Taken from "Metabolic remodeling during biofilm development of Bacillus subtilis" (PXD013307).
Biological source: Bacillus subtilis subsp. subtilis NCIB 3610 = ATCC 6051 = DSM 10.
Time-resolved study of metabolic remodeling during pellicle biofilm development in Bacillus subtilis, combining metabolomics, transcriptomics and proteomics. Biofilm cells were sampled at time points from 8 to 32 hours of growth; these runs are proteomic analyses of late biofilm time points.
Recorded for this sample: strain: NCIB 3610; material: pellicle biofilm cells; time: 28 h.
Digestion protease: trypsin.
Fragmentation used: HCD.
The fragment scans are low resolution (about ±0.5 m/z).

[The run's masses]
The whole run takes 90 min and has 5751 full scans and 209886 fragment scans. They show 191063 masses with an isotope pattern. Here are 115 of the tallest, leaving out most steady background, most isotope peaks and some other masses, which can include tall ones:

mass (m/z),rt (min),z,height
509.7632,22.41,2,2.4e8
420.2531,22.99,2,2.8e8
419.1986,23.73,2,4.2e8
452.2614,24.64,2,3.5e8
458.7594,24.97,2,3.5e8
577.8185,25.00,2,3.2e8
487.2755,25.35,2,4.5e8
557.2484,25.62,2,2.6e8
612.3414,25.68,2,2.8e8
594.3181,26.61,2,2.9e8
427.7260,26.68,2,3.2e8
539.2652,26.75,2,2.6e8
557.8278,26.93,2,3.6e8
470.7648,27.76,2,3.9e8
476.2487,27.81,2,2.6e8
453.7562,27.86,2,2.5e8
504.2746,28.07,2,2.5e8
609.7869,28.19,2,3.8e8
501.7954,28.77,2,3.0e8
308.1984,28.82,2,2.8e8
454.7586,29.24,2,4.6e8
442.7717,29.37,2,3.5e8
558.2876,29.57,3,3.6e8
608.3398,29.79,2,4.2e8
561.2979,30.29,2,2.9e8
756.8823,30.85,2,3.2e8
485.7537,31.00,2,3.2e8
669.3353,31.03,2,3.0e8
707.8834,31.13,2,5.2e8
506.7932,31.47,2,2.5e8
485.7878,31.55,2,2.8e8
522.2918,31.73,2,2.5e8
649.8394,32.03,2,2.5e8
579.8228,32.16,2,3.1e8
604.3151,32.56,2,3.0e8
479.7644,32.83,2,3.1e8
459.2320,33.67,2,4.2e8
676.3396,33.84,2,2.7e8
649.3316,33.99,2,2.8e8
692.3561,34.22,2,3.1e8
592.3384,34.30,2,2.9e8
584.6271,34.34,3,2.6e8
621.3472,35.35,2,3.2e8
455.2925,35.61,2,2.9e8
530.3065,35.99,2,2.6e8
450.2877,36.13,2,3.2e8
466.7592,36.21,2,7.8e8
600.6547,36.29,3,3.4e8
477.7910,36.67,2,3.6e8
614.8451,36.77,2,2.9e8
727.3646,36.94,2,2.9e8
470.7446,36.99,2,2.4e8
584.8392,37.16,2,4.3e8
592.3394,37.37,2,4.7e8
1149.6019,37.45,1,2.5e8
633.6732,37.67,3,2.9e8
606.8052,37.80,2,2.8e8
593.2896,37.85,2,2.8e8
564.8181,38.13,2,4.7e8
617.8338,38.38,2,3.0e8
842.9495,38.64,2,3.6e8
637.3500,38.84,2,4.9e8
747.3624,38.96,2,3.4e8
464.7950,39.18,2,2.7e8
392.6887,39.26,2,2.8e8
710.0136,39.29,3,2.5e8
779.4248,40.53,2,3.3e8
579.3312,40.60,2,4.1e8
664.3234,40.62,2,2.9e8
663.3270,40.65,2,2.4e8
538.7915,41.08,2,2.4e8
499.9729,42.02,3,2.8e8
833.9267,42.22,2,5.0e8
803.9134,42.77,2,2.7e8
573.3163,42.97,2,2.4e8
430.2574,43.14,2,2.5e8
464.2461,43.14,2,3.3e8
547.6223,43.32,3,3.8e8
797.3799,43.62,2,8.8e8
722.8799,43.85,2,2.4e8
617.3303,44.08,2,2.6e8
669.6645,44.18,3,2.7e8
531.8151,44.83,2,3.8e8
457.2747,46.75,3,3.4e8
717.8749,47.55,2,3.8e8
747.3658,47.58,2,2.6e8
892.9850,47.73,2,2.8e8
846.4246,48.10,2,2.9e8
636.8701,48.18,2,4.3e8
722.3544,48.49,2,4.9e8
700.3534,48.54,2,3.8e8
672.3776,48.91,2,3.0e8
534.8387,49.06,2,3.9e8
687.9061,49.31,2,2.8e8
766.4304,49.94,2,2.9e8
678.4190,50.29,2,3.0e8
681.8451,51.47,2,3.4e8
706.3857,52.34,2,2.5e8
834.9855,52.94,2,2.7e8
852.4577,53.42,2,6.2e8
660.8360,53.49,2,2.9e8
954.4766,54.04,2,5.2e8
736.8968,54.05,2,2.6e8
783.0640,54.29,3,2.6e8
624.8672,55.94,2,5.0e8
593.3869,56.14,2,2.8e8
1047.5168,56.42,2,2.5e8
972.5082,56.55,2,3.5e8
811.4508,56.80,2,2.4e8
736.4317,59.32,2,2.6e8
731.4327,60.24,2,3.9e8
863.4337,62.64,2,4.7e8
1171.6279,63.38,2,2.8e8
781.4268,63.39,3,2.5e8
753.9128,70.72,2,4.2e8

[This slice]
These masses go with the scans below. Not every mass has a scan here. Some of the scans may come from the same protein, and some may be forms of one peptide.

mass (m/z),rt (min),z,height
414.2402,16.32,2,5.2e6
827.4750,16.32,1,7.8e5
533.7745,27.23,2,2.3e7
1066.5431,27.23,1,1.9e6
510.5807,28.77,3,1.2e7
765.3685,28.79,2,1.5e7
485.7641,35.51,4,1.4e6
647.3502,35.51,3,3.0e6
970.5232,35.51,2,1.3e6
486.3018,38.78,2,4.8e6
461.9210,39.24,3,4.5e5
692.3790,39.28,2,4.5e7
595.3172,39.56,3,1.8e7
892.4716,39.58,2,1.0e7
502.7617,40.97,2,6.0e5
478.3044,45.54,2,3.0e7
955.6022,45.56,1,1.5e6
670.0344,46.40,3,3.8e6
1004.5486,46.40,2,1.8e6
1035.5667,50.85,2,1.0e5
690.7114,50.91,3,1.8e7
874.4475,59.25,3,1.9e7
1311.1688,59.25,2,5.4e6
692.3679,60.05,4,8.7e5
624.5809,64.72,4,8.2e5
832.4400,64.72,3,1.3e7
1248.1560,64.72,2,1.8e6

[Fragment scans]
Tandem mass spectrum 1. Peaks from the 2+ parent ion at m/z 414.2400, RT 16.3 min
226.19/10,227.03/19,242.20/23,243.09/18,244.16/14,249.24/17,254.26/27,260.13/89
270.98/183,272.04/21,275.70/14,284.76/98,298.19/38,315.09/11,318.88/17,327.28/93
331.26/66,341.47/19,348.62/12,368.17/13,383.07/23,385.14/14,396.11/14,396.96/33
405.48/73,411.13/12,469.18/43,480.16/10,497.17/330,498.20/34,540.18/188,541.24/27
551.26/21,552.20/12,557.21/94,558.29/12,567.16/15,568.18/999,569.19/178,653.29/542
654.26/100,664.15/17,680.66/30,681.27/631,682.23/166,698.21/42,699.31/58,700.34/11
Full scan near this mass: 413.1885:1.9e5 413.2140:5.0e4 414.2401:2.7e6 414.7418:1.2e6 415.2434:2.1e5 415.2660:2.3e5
Proposed peptide: GGRPEAIK
ID confidence: 99%
Source protein: Acetolactate synthase (alsS, Q04789)
Labelled peaks:
m/z 260.13: y2
m/z 270.98: b3
m/z 284.76: b6++
m/z 331.26: y3
m/z 469.18: a5
m/z 497.17: b5
m/z 498.20: b5 iso1
m/z 540.18: y5-NH3 or a6
m/z 551.26: b6-NH3
m/z 557.21: y5
m/z 558.29: y5 iso1
m/z 568.18: b6
m/z 569.19: b6 iso1
m/z 653.29: a7
m/z 681.27: b7
m/z 682.23: b7 iso1

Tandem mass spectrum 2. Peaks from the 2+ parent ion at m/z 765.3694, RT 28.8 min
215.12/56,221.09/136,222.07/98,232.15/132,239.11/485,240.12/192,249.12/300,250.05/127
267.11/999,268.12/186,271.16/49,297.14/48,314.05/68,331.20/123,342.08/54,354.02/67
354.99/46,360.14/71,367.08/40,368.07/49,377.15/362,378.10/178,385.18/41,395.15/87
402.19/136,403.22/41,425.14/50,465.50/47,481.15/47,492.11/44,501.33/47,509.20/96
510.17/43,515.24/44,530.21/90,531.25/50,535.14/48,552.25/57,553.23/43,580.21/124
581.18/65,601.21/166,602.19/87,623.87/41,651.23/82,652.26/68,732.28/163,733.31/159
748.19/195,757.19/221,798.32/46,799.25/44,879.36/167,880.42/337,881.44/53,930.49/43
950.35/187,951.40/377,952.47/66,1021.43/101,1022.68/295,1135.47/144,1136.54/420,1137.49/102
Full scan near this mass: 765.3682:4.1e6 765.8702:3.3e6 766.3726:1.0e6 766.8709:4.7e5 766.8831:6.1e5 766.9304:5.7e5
Proposed peptide: HEQNAAFMAQAVGR
ID confidence: 99%
Source protein: Acetolactate synthase (alsS, Q04789)
Labelled peaks:
m/z 215.12: y2-NH3
m/z 232.15: y2
m/z 239.11: a2
m/z 249.12: b2-H2O
m/z 267.11: b2
m/z 314.05: y3-NH3
m/z 331.20: y3
m/z 367.08: a3
m/z 377.15: b3-H2O
m/z 385.18: y4-NH3
m/z 395.15: b3
m/z 402.19: y4
m/z 403.22: y4 iso1
m/z 481.15: a4
m/z 492.11: b4-NH3
m/z 509.20: b4
m/z 510.17: b4 iso1
m/z 530.21: y5
m/z 552.25: a5
m/z 580.21: b5
m/z 601.21: y6
m/z 602.19: y6 iso1
m/z 651.23: b6
m/z 732.28: y7
m/z 798.32: b7
m/z 879.36: y8
m/z 950.35: y9
m/z 1021.43: y10
m/z 1135.47: y11

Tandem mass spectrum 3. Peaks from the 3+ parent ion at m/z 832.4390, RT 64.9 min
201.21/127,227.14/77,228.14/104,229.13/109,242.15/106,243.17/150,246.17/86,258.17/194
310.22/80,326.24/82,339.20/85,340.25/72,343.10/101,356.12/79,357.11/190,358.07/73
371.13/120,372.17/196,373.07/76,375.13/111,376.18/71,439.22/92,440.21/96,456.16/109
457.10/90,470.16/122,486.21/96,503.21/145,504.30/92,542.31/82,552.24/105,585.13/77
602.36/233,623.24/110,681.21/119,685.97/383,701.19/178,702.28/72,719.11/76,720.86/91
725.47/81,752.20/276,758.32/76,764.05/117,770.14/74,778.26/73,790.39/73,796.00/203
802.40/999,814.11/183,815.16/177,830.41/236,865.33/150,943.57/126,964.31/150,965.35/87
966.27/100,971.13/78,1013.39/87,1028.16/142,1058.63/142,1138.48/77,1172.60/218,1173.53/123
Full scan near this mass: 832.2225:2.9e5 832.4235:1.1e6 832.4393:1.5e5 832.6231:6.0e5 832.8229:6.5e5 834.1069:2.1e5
Proposed peptide: GAELVVDC[+57.0215]LVEQGVTHVFGIPGAK
ID confidence: 90%
Source protein: Acetolactate synthase (alsS, Q04789)
Labelled peaks:
m/z 243.17: y5++
m/z 258.17: b3 or y3-NH3
m/z 371.13: b4
m/z 372.17: y4
m/z 470.16: b5
m/z 542.31: y6
m/z 685.97: b13++
m/z 720.86: y14++
m/z 770.14: y15++
m/z 964.31: y18++
m/z 1013.39: y19++

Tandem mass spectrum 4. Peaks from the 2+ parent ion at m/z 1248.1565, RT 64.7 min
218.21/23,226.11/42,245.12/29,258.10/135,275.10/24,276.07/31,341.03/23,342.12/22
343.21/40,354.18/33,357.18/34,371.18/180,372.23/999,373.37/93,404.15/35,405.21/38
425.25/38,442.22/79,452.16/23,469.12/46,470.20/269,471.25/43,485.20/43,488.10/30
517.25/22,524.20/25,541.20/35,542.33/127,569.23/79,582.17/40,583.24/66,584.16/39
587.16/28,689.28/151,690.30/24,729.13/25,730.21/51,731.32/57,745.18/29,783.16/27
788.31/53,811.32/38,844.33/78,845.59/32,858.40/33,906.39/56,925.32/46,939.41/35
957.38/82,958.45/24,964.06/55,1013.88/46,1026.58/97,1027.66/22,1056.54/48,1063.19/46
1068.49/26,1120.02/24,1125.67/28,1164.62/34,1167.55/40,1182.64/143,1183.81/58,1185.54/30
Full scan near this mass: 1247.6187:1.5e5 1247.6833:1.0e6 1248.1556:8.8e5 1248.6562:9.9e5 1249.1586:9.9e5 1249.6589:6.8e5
The same neutral mass as scan 3, in a different charge state and at about the same time. Recurring here: that scan's b4, b5, y4 and y6.
Proposed peptide: GAELVVDC[+57.0215]LVEQGVTHVFGIPGAK
ID confidence: 99%
Source protein: Acetolactate synthase (alsS, Q04789)
Labelled peaks:
m/z 218.21: y2
m/z 258.10: b3
m/z 275.10: y3
m/z 343.21: a4
m/z 371.18: b4
m/z 372.23: y4
m/z 373.37: y4 iso1
m/z 442.22: a5
m/z 452.16: b5-H2O
m/z 470.20: b5
m/z 471.25: b5 iso1
m/z 485.20: y5
m/z 542.33: y6
m/z 569.23: b6
m/z 689.28: y7
m/z 690.30: y7 iso1
m/z 844.33: b8
m/z 906.39: y17++
m/z 939.41: b9-H2O
m/z 957.38: b9
m/z 958.45: b9 iso1
m/z 1026.58: y10
m/z 1027.66: y10 iso1
m/z 1056.54: b10
m/z 1125.67: y11
m/z 1164.62: y12-H2O
m/z 1167.55: b11-H2O
m/z 1182.64: y12
m/z 1183.81: y12 iso1
m/z 1185.54: b11

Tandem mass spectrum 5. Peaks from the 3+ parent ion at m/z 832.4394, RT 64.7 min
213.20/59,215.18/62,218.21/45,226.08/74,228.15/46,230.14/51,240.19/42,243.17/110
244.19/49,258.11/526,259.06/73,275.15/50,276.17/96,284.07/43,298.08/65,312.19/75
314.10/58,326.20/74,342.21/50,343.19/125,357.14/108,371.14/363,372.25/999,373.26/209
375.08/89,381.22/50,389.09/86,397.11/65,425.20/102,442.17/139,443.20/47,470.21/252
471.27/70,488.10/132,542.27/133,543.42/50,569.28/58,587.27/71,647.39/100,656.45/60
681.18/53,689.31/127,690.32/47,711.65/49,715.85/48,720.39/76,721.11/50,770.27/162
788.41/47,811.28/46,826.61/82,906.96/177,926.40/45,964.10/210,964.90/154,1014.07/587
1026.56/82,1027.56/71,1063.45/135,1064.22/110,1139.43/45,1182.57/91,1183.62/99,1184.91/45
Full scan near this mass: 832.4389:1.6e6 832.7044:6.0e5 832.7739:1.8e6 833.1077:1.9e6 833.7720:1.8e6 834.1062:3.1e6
Same precursor as scan 3 and at about the same time. Recurring here: that scan's b4, b5, y4, y5++, y6, y14++ and y18++.
Proposed peptide: GAELVVDC[+57.0215]LVEQGVTHVFGIPGAK
ID confidence: 99%
Source protein: Acetolactate synthase (alsS, Q04789)
Labelled peaks:
m/z 218.21: y2
m/z 230.14: a3
m/z 243.17: y5++
m/z 258.11: b3
m/z 275.15: y3
m/z 343.19: a4
m/z 371.14: b4
m/z 372.25: y4
m/z 373.26: y4 iso1
m/z 442.17: a5
m/z 470.21: b5
m/z 471.27: b5 iso1
m/z 542.27: y6
m/z 543.42: y6 iso1
m/z 569.28: b6
m/z 689.31: y7
m/z 690.32: y7 iso1
m/z 720.39: y14++
m/z 770.27: y15++ or y8-H2O
m/z 788.41: y8
m/z 906.96: y17++
m/z 964.10: y18++
m/z 1026.56: y10
m/z 1063.45: y20++
m/z 1182.57: y12

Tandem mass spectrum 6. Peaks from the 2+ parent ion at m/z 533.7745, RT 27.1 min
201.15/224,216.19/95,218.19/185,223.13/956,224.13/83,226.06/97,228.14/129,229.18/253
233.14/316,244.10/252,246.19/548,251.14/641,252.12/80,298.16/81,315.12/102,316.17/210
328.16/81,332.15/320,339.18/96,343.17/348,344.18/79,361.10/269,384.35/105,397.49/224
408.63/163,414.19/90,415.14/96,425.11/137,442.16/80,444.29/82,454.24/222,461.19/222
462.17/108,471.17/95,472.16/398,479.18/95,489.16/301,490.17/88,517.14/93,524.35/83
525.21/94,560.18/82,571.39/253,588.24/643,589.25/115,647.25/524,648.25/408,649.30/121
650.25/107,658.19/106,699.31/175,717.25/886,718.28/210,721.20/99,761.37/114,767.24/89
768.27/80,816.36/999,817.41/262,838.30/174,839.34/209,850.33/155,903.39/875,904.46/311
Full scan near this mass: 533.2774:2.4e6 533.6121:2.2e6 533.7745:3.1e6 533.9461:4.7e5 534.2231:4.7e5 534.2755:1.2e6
Proposed peptide: YSVEVQDVK
ID confidence: 99%
Source protein: Acetolactate synthase (alsS, Q04789)
Labelled peaks:
m/z 223.13: a2
m/z 228.14: y2-H2O
m/z 246.19: y2
m/z 251.14: b2
m/z 332.15: b3-H2O
m/z 361.10: y3
m/z 408.63: y7++
m/z 461.19: b4-H2O
m/z 471.17: y4-H2O
m/z 479.18: b4
m/z 489.16: y4
m/z 490.17: y4 iso1
m/z 560.18: b5-H2O
m/z 588.24: y5
m/z 589.25: y5 iso1
m/z 699.31: y6-H2O
m/z 717.25: y6
m/z 718.28: y6 iso1
m/z 816.36: y7
m/z 817.41: y7 iso1
m/z 903.39: y8
m/z 904.46: y8 iso1

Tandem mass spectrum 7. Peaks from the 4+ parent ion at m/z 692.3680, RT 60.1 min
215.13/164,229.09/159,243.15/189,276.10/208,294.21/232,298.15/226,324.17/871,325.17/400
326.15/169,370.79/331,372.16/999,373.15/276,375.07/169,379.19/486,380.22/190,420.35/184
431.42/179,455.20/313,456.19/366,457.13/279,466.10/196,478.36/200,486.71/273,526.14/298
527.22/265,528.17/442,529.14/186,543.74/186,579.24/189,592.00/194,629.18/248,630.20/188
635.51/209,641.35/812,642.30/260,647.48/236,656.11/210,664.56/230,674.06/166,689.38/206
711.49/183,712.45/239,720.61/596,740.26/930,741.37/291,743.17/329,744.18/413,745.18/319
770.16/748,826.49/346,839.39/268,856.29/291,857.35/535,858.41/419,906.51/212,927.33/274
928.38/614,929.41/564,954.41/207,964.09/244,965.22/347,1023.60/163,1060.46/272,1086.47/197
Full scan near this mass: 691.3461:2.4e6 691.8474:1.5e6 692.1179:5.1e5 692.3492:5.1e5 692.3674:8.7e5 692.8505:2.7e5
Proposed peptide: NRGAELVVDC[+57.0215]LVEQGVTHVFGIPGAK at M+1
ID confidence: 99%
Source protein: Acetolactate synthase (alsS, Q04789)
Labelled peaks:
m/z 243.15: a2 or y5++
m/z 370.79: b7++
m/z 372.16: y4
m/z 373.15: y4 iso1
m/z 420.35: b8++
m/z 528.17: b5
m/z 529.14: b5 iso1
m/z 592.00: y12++
m/z 641.35: b6
m/z 642.30: b6 iso1
m/z 656.11: y13++
m/z 689.38: y7
m/z 720.61: y14++
m/z 740.26: b7
m/z 741.37: b7 iso1
m/z 770.16: y15++
m/z 826.49: y16++
m/z 839.39: b8
m/z 906.51: y17++
m/z 954.41: b9
m/z 964.09: y18++
m/z 1086.47: a10

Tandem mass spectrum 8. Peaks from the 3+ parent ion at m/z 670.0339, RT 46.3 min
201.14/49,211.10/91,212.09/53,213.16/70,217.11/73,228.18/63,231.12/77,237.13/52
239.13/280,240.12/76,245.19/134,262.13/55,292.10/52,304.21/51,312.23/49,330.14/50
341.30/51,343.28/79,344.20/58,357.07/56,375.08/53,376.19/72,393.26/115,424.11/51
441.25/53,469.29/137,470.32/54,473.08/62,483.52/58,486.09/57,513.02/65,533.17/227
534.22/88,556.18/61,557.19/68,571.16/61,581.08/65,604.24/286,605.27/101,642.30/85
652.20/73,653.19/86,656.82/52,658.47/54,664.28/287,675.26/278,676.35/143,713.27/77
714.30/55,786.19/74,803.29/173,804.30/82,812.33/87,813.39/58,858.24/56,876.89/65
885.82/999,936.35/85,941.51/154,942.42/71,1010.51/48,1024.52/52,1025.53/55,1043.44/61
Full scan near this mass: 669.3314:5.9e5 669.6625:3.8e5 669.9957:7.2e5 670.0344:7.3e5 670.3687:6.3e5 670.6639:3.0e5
Proposed peptide: KVQLPFVETYQAAGTLSR
ID confidence: 99%
Source protein: Acetolactate synthase (alsS, Q04789)
Labelled peaks:
m/z 211.10: b2-NH3
m/z 228.18: b2
m/z 262.13: y2
m/z 375.08: y3
m/z 441.25: a4
m/z 469.29: b4
m/z 470.32: b4 iso1
m/z 533.17: y5
m/z 604.24: y6
m/z 605.27: y6 iso1
m/z 664.28: precursor-H2O+++
m/z 675.26: y7
m/z 676.35: y7 iso1
m/z 803.29: y8
m/z 804.30: y8 iso1
m/z 812.33: b7
m/z 813.39: b7 iso1
m/z 941.51: b8
m/z 942.42: b8 iso1

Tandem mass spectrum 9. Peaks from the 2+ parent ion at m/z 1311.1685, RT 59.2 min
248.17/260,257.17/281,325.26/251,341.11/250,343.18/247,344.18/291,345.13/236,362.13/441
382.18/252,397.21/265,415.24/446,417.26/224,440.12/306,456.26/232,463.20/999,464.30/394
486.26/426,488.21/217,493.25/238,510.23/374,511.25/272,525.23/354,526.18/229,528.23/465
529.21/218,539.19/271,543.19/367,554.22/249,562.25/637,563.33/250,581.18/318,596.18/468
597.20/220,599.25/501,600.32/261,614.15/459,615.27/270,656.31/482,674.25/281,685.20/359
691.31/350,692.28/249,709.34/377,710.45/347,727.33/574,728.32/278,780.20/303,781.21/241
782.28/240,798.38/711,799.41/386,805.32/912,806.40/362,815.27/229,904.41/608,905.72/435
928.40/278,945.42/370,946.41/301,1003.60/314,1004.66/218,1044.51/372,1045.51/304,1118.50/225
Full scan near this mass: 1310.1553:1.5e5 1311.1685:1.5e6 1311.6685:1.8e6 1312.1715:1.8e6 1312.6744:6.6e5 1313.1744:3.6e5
Proposed peptide: IASAGQAGAAFVSFPQDVVNEVTNTK
ID confidence: 99%
Source protein: Acetolactate synthase (alsS, Q04789)
Labelled peaks:
m/z 248.17: y2
m/z 325.26: b4-H2O
m/z 343.18: b4
m/z 344.18: y3-H2O
m/z 362.13: y3
m/z 382.18: b5-H2O
m/z 463.20: y4
m/z 464.30: y4 iso1
m/z 510.23: b6-H2O
m/z 528.23: b6
m/z 529.21: b6 iso1
m/z 562.25: y5
m/z 563.33: y5 iso1
m/z 599.25: b7
m/z 600.32: b7 iso1
m/z 656.31: b8
m/z 674.25: y6-NH3
m/z 691.31: y6
m/z 709.34: b9-H2O
m/z 727.33: b9
m/z 728.32: b9 iso1
m/z 798.38: b10
m/z 799.41: b10 iso1
m/z 805.32: y7
m/z 806.40: y7 iso1
m/z 904.41: y8
m/z 928.40: b11-NH3
m/z 945.42: b11
m/z 1003.60: y9
m/z 1004.66: y9 iso1
m/z 1044.51: b12
m/z 1045.51: b12 iso1
m/z 1118.50: y10

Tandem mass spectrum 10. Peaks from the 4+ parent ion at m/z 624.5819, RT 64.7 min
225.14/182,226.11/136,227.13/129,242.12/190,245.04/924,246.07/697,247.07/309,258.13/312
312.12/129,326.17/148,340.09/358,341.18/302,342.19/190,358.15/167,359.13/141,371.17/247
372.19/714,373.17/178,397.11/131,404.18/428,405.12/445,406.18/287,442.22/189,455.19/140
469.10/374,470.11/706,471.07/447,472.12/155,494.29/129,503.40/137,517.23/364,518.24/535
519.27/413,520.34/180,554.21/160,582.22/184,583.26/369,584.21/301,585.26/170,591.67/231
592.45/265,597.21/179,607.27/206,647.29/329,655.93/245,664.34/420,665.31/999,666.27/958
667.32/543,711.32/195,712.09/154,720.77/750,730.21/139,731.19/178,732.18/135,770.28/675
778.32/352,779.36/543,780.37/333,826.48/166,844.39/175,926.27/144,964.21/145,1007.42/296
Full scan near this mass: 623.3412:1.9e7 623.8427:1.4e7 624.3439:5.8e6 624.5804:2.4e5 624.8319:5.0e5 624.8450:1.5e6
Same neutral mass as scan 4, at another charge and at about the same time. The peaks in common include that scan's b3, b4, b5, b8 and y4.
Proposed peptide: GAELVVDC[+57.0215]LVEQGVTHVFGIPGAK
ID confidence: 90%
Source protein: Acetolactate synthase (alsS, Q04789)
Labelled peaks:
m/z 258.13: b3
m/z 371.17: b4
m/z 372.19: y4
m/z 373.17: y4 iso1
m/z 442.22: a5
m/z 470.11: b5
m/z 591.67: y12++
m/z 655.93: y13++
m/z 720.77: y14++
m/z 770.28: y15++ or y8-H2O
m/z 826.48: y16++ or b8-H2O
m/z 844.39: b8
m/z 964.21: y18++

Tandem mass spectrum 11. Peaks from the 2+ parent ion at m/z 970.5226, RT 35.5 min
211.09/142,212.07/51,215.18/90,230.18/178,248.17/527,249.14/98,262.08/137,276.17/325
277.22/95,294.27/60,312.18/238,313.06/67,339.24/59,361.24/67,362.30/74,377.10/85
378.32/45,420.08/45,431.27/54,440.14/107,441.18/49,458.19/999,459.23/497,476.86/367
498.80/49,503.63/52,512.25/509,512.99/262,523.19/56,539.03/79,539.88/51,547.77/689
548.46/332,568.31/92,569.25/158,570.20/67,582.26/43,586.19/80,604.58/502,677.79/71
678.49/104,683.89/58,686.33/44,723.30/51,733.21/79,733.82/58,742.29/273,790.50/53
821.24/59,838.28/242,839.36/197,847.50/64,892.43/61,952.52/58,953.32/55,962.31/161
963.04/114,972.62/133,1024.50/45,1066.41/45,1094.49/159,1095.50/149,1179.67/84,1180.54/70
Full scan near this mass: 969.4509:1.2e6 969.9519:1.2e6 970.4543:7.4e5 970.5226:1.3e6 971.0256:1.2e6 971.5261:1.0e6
Proposed peptide: RTHQSLDNAALFQPITK
ID confidence: 99%
Source protein: Acetolactate synthase (alsS, Q04789)
Labelled peaks:
m/z 230.18: a2 or y2-H2O
m/z 248.17: y2
m/z 361.24: y3
m/z 377.10: b3-H2O
m/z 440.14: y4-H2O
m/z 458.19: y4
m/z 476.86: b8++
m/z 512.25: b9++
m/z 523.19: b4
m/z 547.77: b10++
m/z 568.31: y5-H2O
m/z 569.25: y5-NH3
m/z 570.20: y5-NH3 iso1
m/z 582.26: a5
m/z 586.19: y5
m/z 604.58: b11++
m/z 723.30: b6
m/z 733.21: y6
m/z 821.24: b7-NH3
m/z 838.28: b7
m/z 892.43: y16++
m/z 952.52: b8
m/z 962.31: precursor-NH3++
m/z 1066.41: a10
m/z 1094.49: b10

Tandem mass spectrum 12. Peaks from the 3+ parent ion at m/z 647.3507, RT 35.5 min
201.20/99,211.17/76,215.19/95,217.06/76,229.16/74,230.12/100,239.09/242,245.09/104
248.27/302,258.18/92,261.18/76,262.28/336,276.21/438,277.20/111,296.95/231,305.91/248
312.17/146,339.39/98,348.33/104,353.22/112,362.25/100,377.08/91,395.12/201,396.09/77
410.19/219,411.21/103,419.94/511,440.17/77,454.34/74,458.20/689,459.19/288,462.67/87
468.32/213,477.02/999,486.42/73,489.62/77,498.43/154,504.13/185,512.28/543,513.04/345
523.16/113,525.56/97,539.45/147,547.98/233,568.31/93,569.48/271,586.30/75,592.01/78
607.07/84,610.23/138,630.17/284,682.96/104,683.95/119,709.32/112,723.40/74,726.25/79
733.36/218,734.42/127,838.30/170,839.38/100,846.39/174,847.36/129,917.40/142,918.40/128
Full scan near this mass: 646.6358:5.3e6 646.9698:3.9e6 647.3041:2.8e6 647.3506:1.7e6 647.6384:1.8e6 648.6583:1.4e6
Same neutral mass as scan 11, in a different charge state and at about the same time. Shared peaks include scan 11's b7, b8++, b9++, b10++, y2, y4, y5 and y6.
Proposed peptide: RTHQSLDNAALFQPITK
ID confidence: 99%
Source protein: Acetolactate synthase (alsS, Q04789)
Labelled peaks:
m/z 248.27: y2
m/z 258.18: b2
m/z 262.28: b4++
m/z 362.25: b6++
m/z 377.08: b3-H2O
m/z 395.12: b3
m/z 396.09: b3 iso1
m/z 419.94: b7++
m/z 440.17: y4-H2O
m/z 458.20: y4
m/z 477.02: b8++
m/z 512.28: b9++
m/z 523.16: b4
m/z 547.98: b10++
m/z 568.31: y5-H2O
m/z 586.30: y5
m/z 610.23: b5
m/z 709.32: y13++
m/z 723.40: b6
m/z 733.36: y6
m/z 734.42: y6 iso1
m/z 838.30: b7
m/z 839.38: b7 iso1
m/z 846.39: y7
m/z 917.40: y8

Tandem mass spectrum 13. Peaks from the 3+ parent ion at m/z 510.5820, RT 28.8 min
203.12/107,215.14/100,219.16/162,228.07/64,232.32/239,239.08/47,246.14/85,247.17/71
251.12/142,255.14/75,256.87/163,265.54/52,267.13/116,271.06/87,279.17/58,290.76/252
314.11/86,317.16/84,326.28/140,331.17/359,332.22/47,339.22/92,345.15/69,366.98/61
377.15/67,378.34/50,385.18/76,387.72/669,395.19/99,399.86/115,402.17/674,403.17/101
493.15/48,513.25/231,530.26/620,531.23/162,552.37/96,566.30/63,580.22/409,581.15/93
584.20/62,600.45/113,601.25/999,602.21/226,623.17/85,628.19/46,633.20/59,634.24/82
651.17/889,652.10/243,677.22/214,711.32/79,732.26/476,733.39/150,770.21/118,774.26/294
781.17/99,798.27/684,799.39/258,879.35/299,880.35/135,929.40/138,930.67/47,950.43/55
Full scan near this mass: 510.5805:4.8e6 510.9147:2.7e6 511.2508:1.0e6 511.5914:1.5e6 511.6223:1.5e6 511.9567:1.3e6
Same neutral mass as scan 2, in a different charge state and at about the same time. Shared peaks include scan 2's b7, y3, y4, y5, y6, y7, y8 and y9.
Proposed peptide: HEQNAAFMAQAVGR
ID confidence: 99%
Source protein: Acetolactate synthase (alsS, Q04789)
Labelled peaks:
m/z 239.08: a2
m/z 255.14: b4++
m/z 265.54: y5++
m/z 267.13: b2
m/z 290.76: b5++
m/z 314.11: y3-NH3
m/z 326.28: b6++
m/z 331.17: y3
m/z 377.15: b3-H2O
m/z 385.18: y4-NH3
m/z 395.19: b3
m/z 399.86: b7++
m/z 402.17: y4
m/z 403.17: y4 iso1
m/z 513.25: y5-NH3
m/z 530.26: y5
m/z 531.23: y5 iso1
m/z 580.22: b5
m/z 581.15: b5 iso1
m/z 584.20: y6-NH3
m/z 600.45: b11++
m/z 601.25: y6
m/z 602.21: y6 iso1
m/z 633.20: b6-H2O
m/z 651.17: b6
m/z 652.10: b6 iso1
m/z 732.26: y7
m/z 733.39: y7 iso1
m/z 798.27: b7
m/z 799.39: b7 iso1
m/z 879.35: y8
m/z 880.35: y8 iso1
m/z 929.40: b8
m/z 950.43: y9

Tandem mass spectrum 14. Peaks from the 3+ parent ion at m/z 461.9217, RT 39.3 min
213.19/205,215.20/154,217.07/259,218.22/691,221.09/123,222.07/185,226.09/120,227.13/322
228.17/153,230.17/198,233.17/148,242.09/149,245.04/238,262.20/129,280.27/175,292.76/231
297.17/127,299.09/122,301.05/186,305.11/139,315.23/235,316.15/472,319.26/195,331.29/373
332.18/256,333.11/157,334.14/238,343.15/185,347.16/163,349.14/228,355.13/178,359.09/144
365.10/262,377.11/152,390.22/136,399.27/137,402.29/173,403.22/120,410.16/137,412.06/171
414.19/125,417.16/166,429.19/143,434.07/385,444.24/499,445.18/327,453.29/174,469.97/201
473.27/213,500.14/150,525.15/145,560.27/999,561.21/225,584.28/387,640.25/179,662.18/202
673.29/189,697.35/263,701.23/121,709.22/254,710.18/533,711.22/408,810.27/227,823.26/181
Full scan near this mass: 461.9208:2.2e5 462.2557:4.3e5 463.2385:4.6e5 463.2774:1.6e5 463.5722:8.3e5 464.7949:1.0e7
Proposed peptide: LGPAADDAISAAIAK
ID confidence: 99%
Source protein: Acetolactate synthase (alsS, Q04789)
Labelled peaks:
m/z 218.22: y2
m/z 331.29: y3
m/z 402.29: y4
m/z 410.16: b5
m/z 473.27: y5
m/z 525.15: b6
m/z 560.27: y6
m/z 561.21: y6 iso1
m/z 584.28: b13++
m/z 640.25: b7
m/z 673.29: y7

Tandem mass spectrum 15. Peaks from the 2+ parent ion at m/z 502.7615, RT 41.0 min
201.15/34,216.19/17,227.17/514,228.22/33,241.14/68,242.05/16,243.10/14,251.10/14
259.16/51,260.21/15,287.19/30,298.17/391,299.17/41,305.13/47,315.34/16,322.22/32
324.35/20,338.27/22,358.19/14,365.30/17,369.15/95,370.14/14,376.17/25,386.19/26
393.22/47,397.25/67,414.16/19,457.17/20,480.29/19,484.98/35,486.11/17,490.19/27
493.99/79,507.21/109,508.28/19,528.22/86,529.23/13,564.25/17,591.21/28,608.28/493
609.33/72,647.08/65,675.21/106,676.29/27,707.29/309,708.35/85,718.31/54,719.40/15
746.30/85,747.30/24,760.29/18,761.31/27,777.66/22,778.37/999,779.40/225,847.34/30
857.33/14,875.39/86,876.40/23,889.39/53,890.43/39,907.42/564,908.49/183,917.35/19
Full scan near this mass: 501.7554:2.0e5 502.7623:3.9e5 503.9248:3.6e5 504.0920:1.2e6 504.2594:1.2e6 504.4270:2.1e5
Proposed peptide: PEAVTNAFR
ID confidence: 99%
Source protein: Acetolactate synthase (alsS, Q04789)
Labelled peaks:
m/z 227.17: b2
m/z 298.17: b3
m/z 322.22: y2
m/z 369.15: a4
m/z 376.17: y3-NH3
m/z 393.22: y3
m/z 397.25: b4
m/z 490.19: y4-NH3
m/z 507.21: y4
m/z 508.28: y4 iso1
m/z 591.21: y5-NH3
m/z 608.28: y5
m/z 609.33: y5 iso1
m/z 707.29: y6
m/z 708.35: y6 iso1
m/z 761.31: y7-NH3
m/z 778.37: y7
m/z 779.40: y7 iso1
m/z 889.39: y8-H2O
m/z 907.42: y8
m/z 908.49: y8 iso1

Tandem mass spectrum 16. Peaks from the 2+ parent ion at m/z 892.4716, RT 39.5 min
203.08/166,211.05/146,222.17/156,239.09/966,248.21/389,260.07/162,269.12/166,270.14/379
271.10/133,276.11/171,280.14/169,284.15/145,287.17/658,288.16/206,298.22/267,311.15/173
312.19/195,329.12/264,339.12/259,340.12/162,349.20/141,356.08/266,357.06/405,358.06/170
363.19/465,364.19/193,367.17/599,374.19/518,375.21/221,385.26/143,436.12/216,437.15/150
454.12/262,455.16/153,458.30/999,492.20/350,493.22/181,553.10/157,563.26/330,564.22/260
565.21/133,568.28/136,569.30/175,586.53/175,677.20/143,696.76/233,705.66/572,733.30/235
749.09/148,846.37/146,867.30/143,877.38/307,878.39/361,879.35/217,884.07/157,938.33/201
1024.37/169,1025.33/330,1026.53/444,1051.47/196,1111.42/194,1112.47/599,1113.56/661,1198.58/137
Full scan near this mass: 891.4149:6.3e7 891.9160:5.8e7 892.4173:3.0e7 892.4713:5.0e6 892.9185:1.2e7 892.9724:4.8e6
Against scan 12, this peptide measures about 156.10 Da lighter. Recurring here: that scan's y2, y4, y6 and y7. Moved by the same mass: that scan's b3 to 239.09 (b2 here), b4 to 367.17 (b3 here), b5 to 454.12 (b4 here).
Proposed peptide: THQSLDNAALFQPITK
ID confidence: 99%
Source protein: Acetolactate synthase (alsS, Q04789)
Labelled peaks:
m/z 211.05: a2
m/z 239.09: b2
m/z 248.21: y2
m/z 339.12: a3
m/z 349.20: b3-H2O
m/z 367.17: b3
m/z 436.12: b4-H2O
m/z 454.12: b4
m/z 458.30: y4
m/z 569.30: y5-NH3
m/z 733.30: y6
m/z 846.37: y7
m/z 867.30: b8
m/z 938.33: b9
m/z 1051.47: b10
m/z 1198.58: b11

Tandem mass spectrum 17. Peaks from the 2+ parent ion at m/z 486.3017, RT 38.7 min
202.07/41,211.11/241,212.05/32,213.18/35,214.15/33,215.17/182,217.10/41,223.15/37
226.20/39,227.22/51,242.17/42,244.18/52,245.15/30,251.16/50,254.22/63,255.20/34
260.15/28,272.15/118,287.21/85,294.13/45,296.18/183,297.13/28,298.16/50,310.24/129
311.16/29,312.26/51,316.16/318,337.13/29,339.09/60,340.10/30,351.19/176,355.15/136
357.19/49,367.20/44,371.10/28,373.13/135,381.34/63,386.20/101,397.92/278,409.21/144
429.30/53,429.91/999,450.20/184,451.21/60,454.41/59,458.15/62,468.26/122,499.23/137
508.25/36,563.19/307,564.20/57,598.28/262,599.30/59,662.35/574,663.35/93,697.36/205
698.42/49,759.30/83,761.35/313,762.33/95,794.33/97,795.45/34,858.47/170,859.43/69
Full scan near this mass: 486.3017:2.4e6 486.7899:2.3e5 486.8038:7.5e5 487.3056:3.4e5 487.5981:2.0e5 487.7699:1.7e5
Proposed peptide: LPVVLVGM[+15.9949]K
ID confidence: 99%
Source protein: Acetolactate synthase (alsS, Q04789)
Labelled peaks:
m/z 211.11: b2
m/z 294.13: y2
m/z 310.24: b3
m/z 351.19: y3
m/z 409.21: b4
m/z 429.91: y8++
m/z 450.20: y4
m/z 451.21: y4 iso1
m/z 563.19: y5
m/z 564.20: y5 iso1
m/z 662.35: y6
m/z 663.35: y6 iso1
m/z 761.35: y7
m/z 762.33: y7 iso1
m/z 858.47: y8
m/z 859.43: y8 iso1

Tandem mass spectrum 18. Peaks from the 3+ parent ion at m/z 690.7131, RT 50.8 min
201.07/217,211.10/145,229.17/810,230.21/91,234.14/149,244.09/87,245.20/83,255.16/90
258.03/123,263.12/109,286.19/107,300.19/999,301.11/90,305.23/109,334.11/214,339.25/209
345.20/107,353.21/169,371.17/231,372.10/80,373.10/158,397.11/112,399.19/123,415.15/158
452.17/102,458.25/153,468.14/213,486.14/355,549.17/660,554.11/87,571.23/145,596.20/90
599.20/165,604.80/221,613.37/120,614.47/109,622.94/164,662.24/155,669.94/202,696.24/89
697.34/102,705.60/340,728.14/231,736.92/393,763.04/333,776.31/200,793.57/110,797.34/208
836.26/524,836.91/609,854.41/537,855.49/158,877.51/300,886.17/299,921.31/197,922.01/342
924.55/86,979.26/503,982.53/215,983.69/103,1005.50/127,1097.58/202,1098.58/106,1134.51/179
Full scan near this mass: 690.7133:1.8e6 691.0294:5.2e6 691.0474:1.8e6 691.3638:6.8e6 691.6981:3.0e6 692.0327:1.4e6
Proposed peptide: IDAVFDALQDKGPEIIVAR
ID confidence: 99%
Source protein: Acetolactate synthase (alsS, Q04789)
Labelled peaks:
m/z 201.07: a2
m/z 211.10: b2-H2O
m/z 229.17: b2
m/z 286.19: y5++
m/z 300.19: b3
m/z 345.20: y3
m/z 399.19: b4
m/z 458.25: y4
m/z 549.17: y10++
m/z 571.23: y5
m/z 613.37: y11++
m/z 669.94: y12++
m/z 705.60: y13++
m/z 763.04: y14++
m/z 797.34: y7
m/z 836.91: y15++
m/z 854.41: y8
m/z 855.49: y8 iso1
m/z 886.17: y16++
m/z 921.31: y17++
m/z 979.26: y18++
m/z 982.53: y9
m/z 983.69: y9 iso1
m/z 1097.58: y10
m/z 1098.58: y10 iso1

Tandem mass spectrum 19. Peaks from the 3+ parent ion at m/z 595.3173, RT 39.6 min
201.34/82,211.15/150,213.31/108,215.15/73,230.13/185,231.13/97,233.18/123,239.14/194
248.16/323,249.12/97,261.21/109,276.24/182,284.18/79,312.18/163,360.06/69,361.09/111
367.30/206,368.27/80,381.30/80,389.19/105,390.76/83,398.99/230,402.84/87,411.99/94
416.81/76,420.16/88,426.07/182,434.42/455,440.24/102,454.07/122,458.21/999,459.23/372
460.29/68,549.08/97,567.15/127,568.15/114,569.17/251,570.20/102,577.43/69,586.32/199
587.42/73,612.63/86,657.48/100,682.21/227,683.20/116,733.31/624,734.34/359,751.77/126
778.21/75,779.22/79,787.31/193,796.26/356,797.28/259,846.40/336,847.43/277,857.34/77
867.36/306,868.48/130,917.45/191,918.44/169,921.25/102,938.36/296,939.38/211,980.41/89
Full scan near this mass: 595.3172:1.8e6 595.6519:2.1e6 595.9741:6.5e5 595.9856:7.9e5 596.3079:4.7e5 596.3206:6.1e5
The same neutral mass as scan 16, at another charge and at about the same time. Recurring here: scan 16's b2, b4, b8, b9, y2, y4, y6 and y7.
Proposed peptide: THQSLDNAALFQPITK
ID confidence: 99%
Source protein: Acetolactate synthase (alsS, Q04789)
Labelled peaks:
m/z 239.14: b2
m/z 248.16: y2
m/z 284.18: b5++
m/z 361.09: y3
m/z 367.30: y6++
m/z 434.42: b8++
m/z 440.24: y4-H2O
m/z 454.07: b4
m/z 458.21: y4
m/z 567.15: b5
m/z 586.32: y5
m/z 587.42: y5 iso1
m/z 682.21: b6
m/z 683.20: b6 iso1
m/z 733.31: y6
m/z 734.34: y6 iso1
m/z 778.21: b7-H2O
m/z 779.22: b7-NH3
m/z 796.26: b7
m/z 846.40: y7
m/z 867.36: b8
m/z 868.48: b8 iso1
m/z 917.45: y8
m/z 938.36: b9
m/z 939.38: b9 iso1

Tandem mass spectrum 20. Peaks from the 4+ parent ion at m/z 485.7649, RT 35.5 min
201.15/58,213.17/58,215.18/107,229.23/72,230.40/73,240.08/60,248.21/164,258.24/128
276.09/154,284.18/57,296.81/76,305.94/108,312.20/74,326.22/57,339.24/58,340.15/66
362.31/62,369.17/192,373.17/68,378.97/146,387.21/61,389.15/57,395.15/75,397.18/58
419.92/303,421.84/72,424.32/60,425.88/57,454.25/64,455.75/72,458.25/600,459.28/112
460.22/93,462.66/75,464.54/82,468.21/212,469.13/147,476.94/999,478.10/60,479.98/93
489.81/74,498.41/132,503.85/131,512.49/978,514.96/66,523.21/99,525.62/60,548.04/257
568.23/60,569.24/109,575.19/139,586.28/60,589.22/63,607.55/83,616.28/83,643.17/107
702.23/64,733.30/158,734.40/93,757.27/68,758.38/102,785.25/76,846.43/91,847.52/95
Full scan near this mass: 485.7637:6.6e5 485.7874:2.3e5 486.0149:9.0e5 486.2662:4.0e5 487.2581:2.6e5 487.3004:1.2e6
The same neutral mass as scan 11, in a different charge state and at about the same time. The peaks in common include scan 11's b4, b8++, b9++, b10++, y2, y4, y5 and y6.
Proposed peptide: RTHQSLDNAALFQPITK
ID confidence: 99%
Source protein: Acetolactate synthase (alsS, Q04789)
Labelled peaks:
m/z 240.08: b2-H2O
m/z 248.21: y2
m/z 258.24: b2
m/z 305.94: b5++
m/z 395.15: b3
m/z 419.92: b7++
m/z 458.25: y4
m/z 476.94: b8++
m/z 512.49: b9++
m/z 523.21: b4
m/z 548.04: b10++
m/z 569.24: y5-NH3
m/z 586.28: y5
m/z 733.30: y6
m/z 734.40: y6 iso1
m/z 846.43: y7

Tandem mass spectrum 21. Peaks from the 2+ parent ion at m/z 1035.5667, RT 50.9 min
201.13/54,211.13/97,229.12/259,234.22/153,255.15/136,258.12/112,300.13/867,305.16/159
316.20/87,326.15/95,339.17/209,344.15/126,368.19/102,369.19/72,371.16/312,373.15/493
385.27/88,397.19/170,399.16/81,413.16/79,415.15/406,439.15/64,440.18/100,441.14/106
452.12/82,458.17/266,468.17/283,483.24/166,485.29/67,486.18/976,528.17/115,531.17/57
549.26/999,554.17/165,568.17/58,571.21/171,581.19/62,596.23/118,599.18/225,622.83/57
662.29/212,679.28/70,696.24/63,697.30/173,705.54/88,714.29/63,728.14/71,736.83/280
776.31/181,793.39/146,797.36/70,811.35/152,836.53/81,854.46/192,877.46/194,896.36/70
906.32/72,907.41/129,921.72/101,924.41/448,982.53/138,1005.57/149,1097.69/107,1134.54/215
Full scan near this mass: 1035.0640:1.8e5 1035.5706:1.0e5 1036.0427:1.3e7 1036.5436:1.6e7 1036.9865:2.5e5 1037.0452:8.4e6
Same neutral mass as scan 18, at another charge and at about the same time. The peaks in common include that scan's y5, y7, y8, y9, y10, y10++, y13++ and y17++.
Proposed peptide: IDAVFDALQDKGPEIIVAR
ID confidence: 99%
Source protein: Acetolactate synthase (alsS, Q04789)
Labelled peaks:
m/z 201.13: a2
m/z 211.13: b2-H2O
m/z 229.12: b2
m/z 300.13: b3
m/z 371.16: a4
m/z 399.16: b4
m/z 440.18: y4-H2O
m/z 458.17: y4
m/z 528.17: b5-H2O
m/z 549.26: y10++
m/z 571.21: y5
m/z 705.54: y13++
m/z 714.29: b7-H2O
m/z 797.36: y7
m/z 836.53: y15++ or y8-H2O
m/z 854.46: y8
m/z 921.72: y17++
m/z 982.53: y9
m/z 1097.69: y10

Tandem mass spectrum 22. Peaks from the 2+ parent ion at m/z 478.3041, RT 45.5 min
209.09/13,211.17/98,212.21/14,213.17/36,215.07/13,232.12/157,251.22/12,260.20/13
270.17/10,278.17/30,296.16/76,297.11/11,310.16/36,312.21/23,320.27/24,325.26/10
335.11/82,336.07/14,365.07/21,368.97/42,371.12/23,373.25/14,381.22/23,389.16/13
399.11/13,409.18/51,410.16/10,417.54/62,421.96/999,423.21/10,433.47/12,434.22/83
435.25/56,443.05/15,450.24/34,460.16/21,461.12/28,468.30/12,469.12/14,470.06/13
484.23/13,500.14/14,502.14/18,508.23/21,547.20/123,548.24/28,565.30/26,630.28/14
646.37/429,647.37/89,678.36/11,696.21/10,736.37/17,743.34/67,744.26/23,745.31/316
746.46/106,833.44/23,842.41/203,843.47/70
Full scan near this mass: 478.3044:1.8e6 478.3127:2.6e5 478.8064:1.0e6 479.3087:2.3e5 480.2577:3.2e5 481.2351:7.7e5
Compared with scan 17, this peptide measures about 16.00 Da lighter. Recurring here: scan 17's b2, b3 and b4. Moved by the same mass: that scan's y2 to 278.17, y3 to 335.11, y4 to 434.22, y5 to 547.20, y6 to 646.37.
Proposed peptide: LPVVLVGMK
ID confidence: 99%
Source protein: Acetolactate synthase (alsS, Q04789)
Labelled peaks:
m/z 211.17: b2
m/z 278.17: y2
m/z 310.16: b3
m/z 335.11: y3
m/z 381.22: a4
m/z 409.18: b4
m/z 410.16: b4 iso1
m/z 421.96: y8++
m/z 434.22: y4
m/z 547.20: y5
m/z 548.24: y5 iso1
m/z 646.37: y6
m/z 647.37: y6 iso1
m/z 745.31: y7
m/z 746.46: y7 iso1
m/z 842.41: y8
m/z 843.47: y8 iso1

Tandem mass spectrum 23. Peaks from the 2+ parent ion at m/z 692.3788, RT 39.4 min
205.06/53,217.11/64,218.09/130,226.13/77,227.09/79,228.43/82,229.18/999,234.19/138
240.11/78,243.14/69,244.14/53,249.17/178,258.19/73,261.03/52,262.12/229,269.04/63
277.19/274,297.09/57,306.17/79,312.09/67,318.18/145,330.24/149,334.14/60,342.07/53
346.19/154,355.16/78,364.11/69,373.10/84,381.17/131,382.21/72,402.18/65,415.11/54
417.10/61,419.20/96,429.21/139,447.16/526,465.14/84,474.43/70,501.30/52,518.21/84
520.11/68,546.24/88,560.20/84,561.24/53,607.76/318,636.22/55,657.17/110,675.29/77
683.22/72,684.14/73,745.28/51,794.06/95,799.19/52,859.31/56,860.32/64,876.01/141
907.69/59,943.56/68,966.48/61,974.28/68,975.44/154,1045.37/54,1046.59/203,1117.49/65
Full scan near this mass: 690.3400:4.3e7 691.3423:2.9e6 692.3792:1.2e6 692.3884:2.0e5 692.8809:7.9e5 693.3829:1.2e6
Same neutral mass as scan 14, at another charge and at about the same time. Shared peaks include scan 14's y2, y4 and y6.
Proposed peptide: LGPAADDAISAAIAK
ID confidence: 90%
Source protein: Acetolactate synthase (alsS, Q04789)
Labelled peaks:
m/z 218.09: y2
m/z 240.11: a3
m/z 373.10: y8++
m/z 402.18: y4
m/z 560.20: y6
m/z 607.76: y13++

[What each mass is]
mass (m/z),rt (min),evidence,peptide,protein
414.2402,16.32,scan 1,GGRPEAIK,alsS
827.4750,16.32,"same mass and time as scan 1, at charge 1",GGRPEAIK,alsS
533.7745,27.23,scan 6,YSVEVQDVK,alsS
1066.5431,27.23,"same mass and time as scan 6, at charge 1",YSVEVQDVK,alsS
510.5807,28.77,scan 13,HEQNAAFMAQAVGR,alsS
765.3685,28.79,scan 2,HEQNAAFMAQAVGR,alsS
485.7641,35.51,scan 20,RTHQSLDNAALFQPITK,alsS
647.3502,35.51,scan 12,RTHQSLDNAALFQPITK,alsS
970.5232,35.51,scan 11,RTHQSLDNAALFQPITK,alsS
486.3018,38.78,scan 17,LPVVLVGM[+15.9949]K,alsS
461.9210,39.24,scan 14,LGPAADDAISAAIAK,alsS
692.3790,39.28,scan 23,LGPAADDAISAAIAK,alsS
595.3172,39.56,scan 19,THQSLDNAALFQPITK,alsS
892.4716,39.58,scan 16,THQSLDNAALFQPITK,alsS
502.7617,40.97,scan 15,PEAVTNAFR,alsS
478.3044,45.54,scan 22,LPVVLVGMK,alsS
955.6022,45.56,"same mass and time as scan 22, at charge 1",LPVVLVGMK,alsS
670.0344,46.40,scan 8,KVQLPFVETYQAAGTLSR,alsS
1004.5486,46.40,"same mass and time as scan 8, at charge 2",KVQLPFVETYQAAGTLSR,alsS
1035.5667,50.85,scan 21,IDAVFDALQDKGPEIIVAR,alsS
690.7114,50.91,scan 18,IDAVFDALQDKGPEIIVAR,alsS
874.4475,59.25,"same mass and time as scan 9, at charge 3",IASAGQAGAAFVSFPQDVVNEVTNTK,alsS
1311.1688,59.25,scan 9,IASAGQAGAAFVSFPQDVVNEVTNTK,alsS
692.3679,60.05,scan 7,NRGAELVVDC[+57.0215]LVEQGVTHVFGIPGAK at M+1,alsS
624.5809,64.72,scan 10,GAELVVDC[+57.0215]LVEQGVTHVFGIPGAK,alsS
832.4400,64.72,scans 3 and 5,GAELVVDC[+57.0215]LVEQGVTHVFGIPGAK,alsS
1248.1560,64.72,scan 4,GAELVVDC[+57.0215]LVEQGVTHVFGIPGAK,alsS

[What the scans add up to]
- Scans 1, 2, 3, 4, 5, 6, 7, 8, 9, 10, 11, 12, 13, 14, 15, 16, 17, 18, 19, 20, 21, 22 and 23: 13 peptides of Acetolactate synthase (alsS, Q04789). These scans cover residues 14-72, 120-145, 148-182, 192-206, 212-228 and 236-253 of its 570 residues.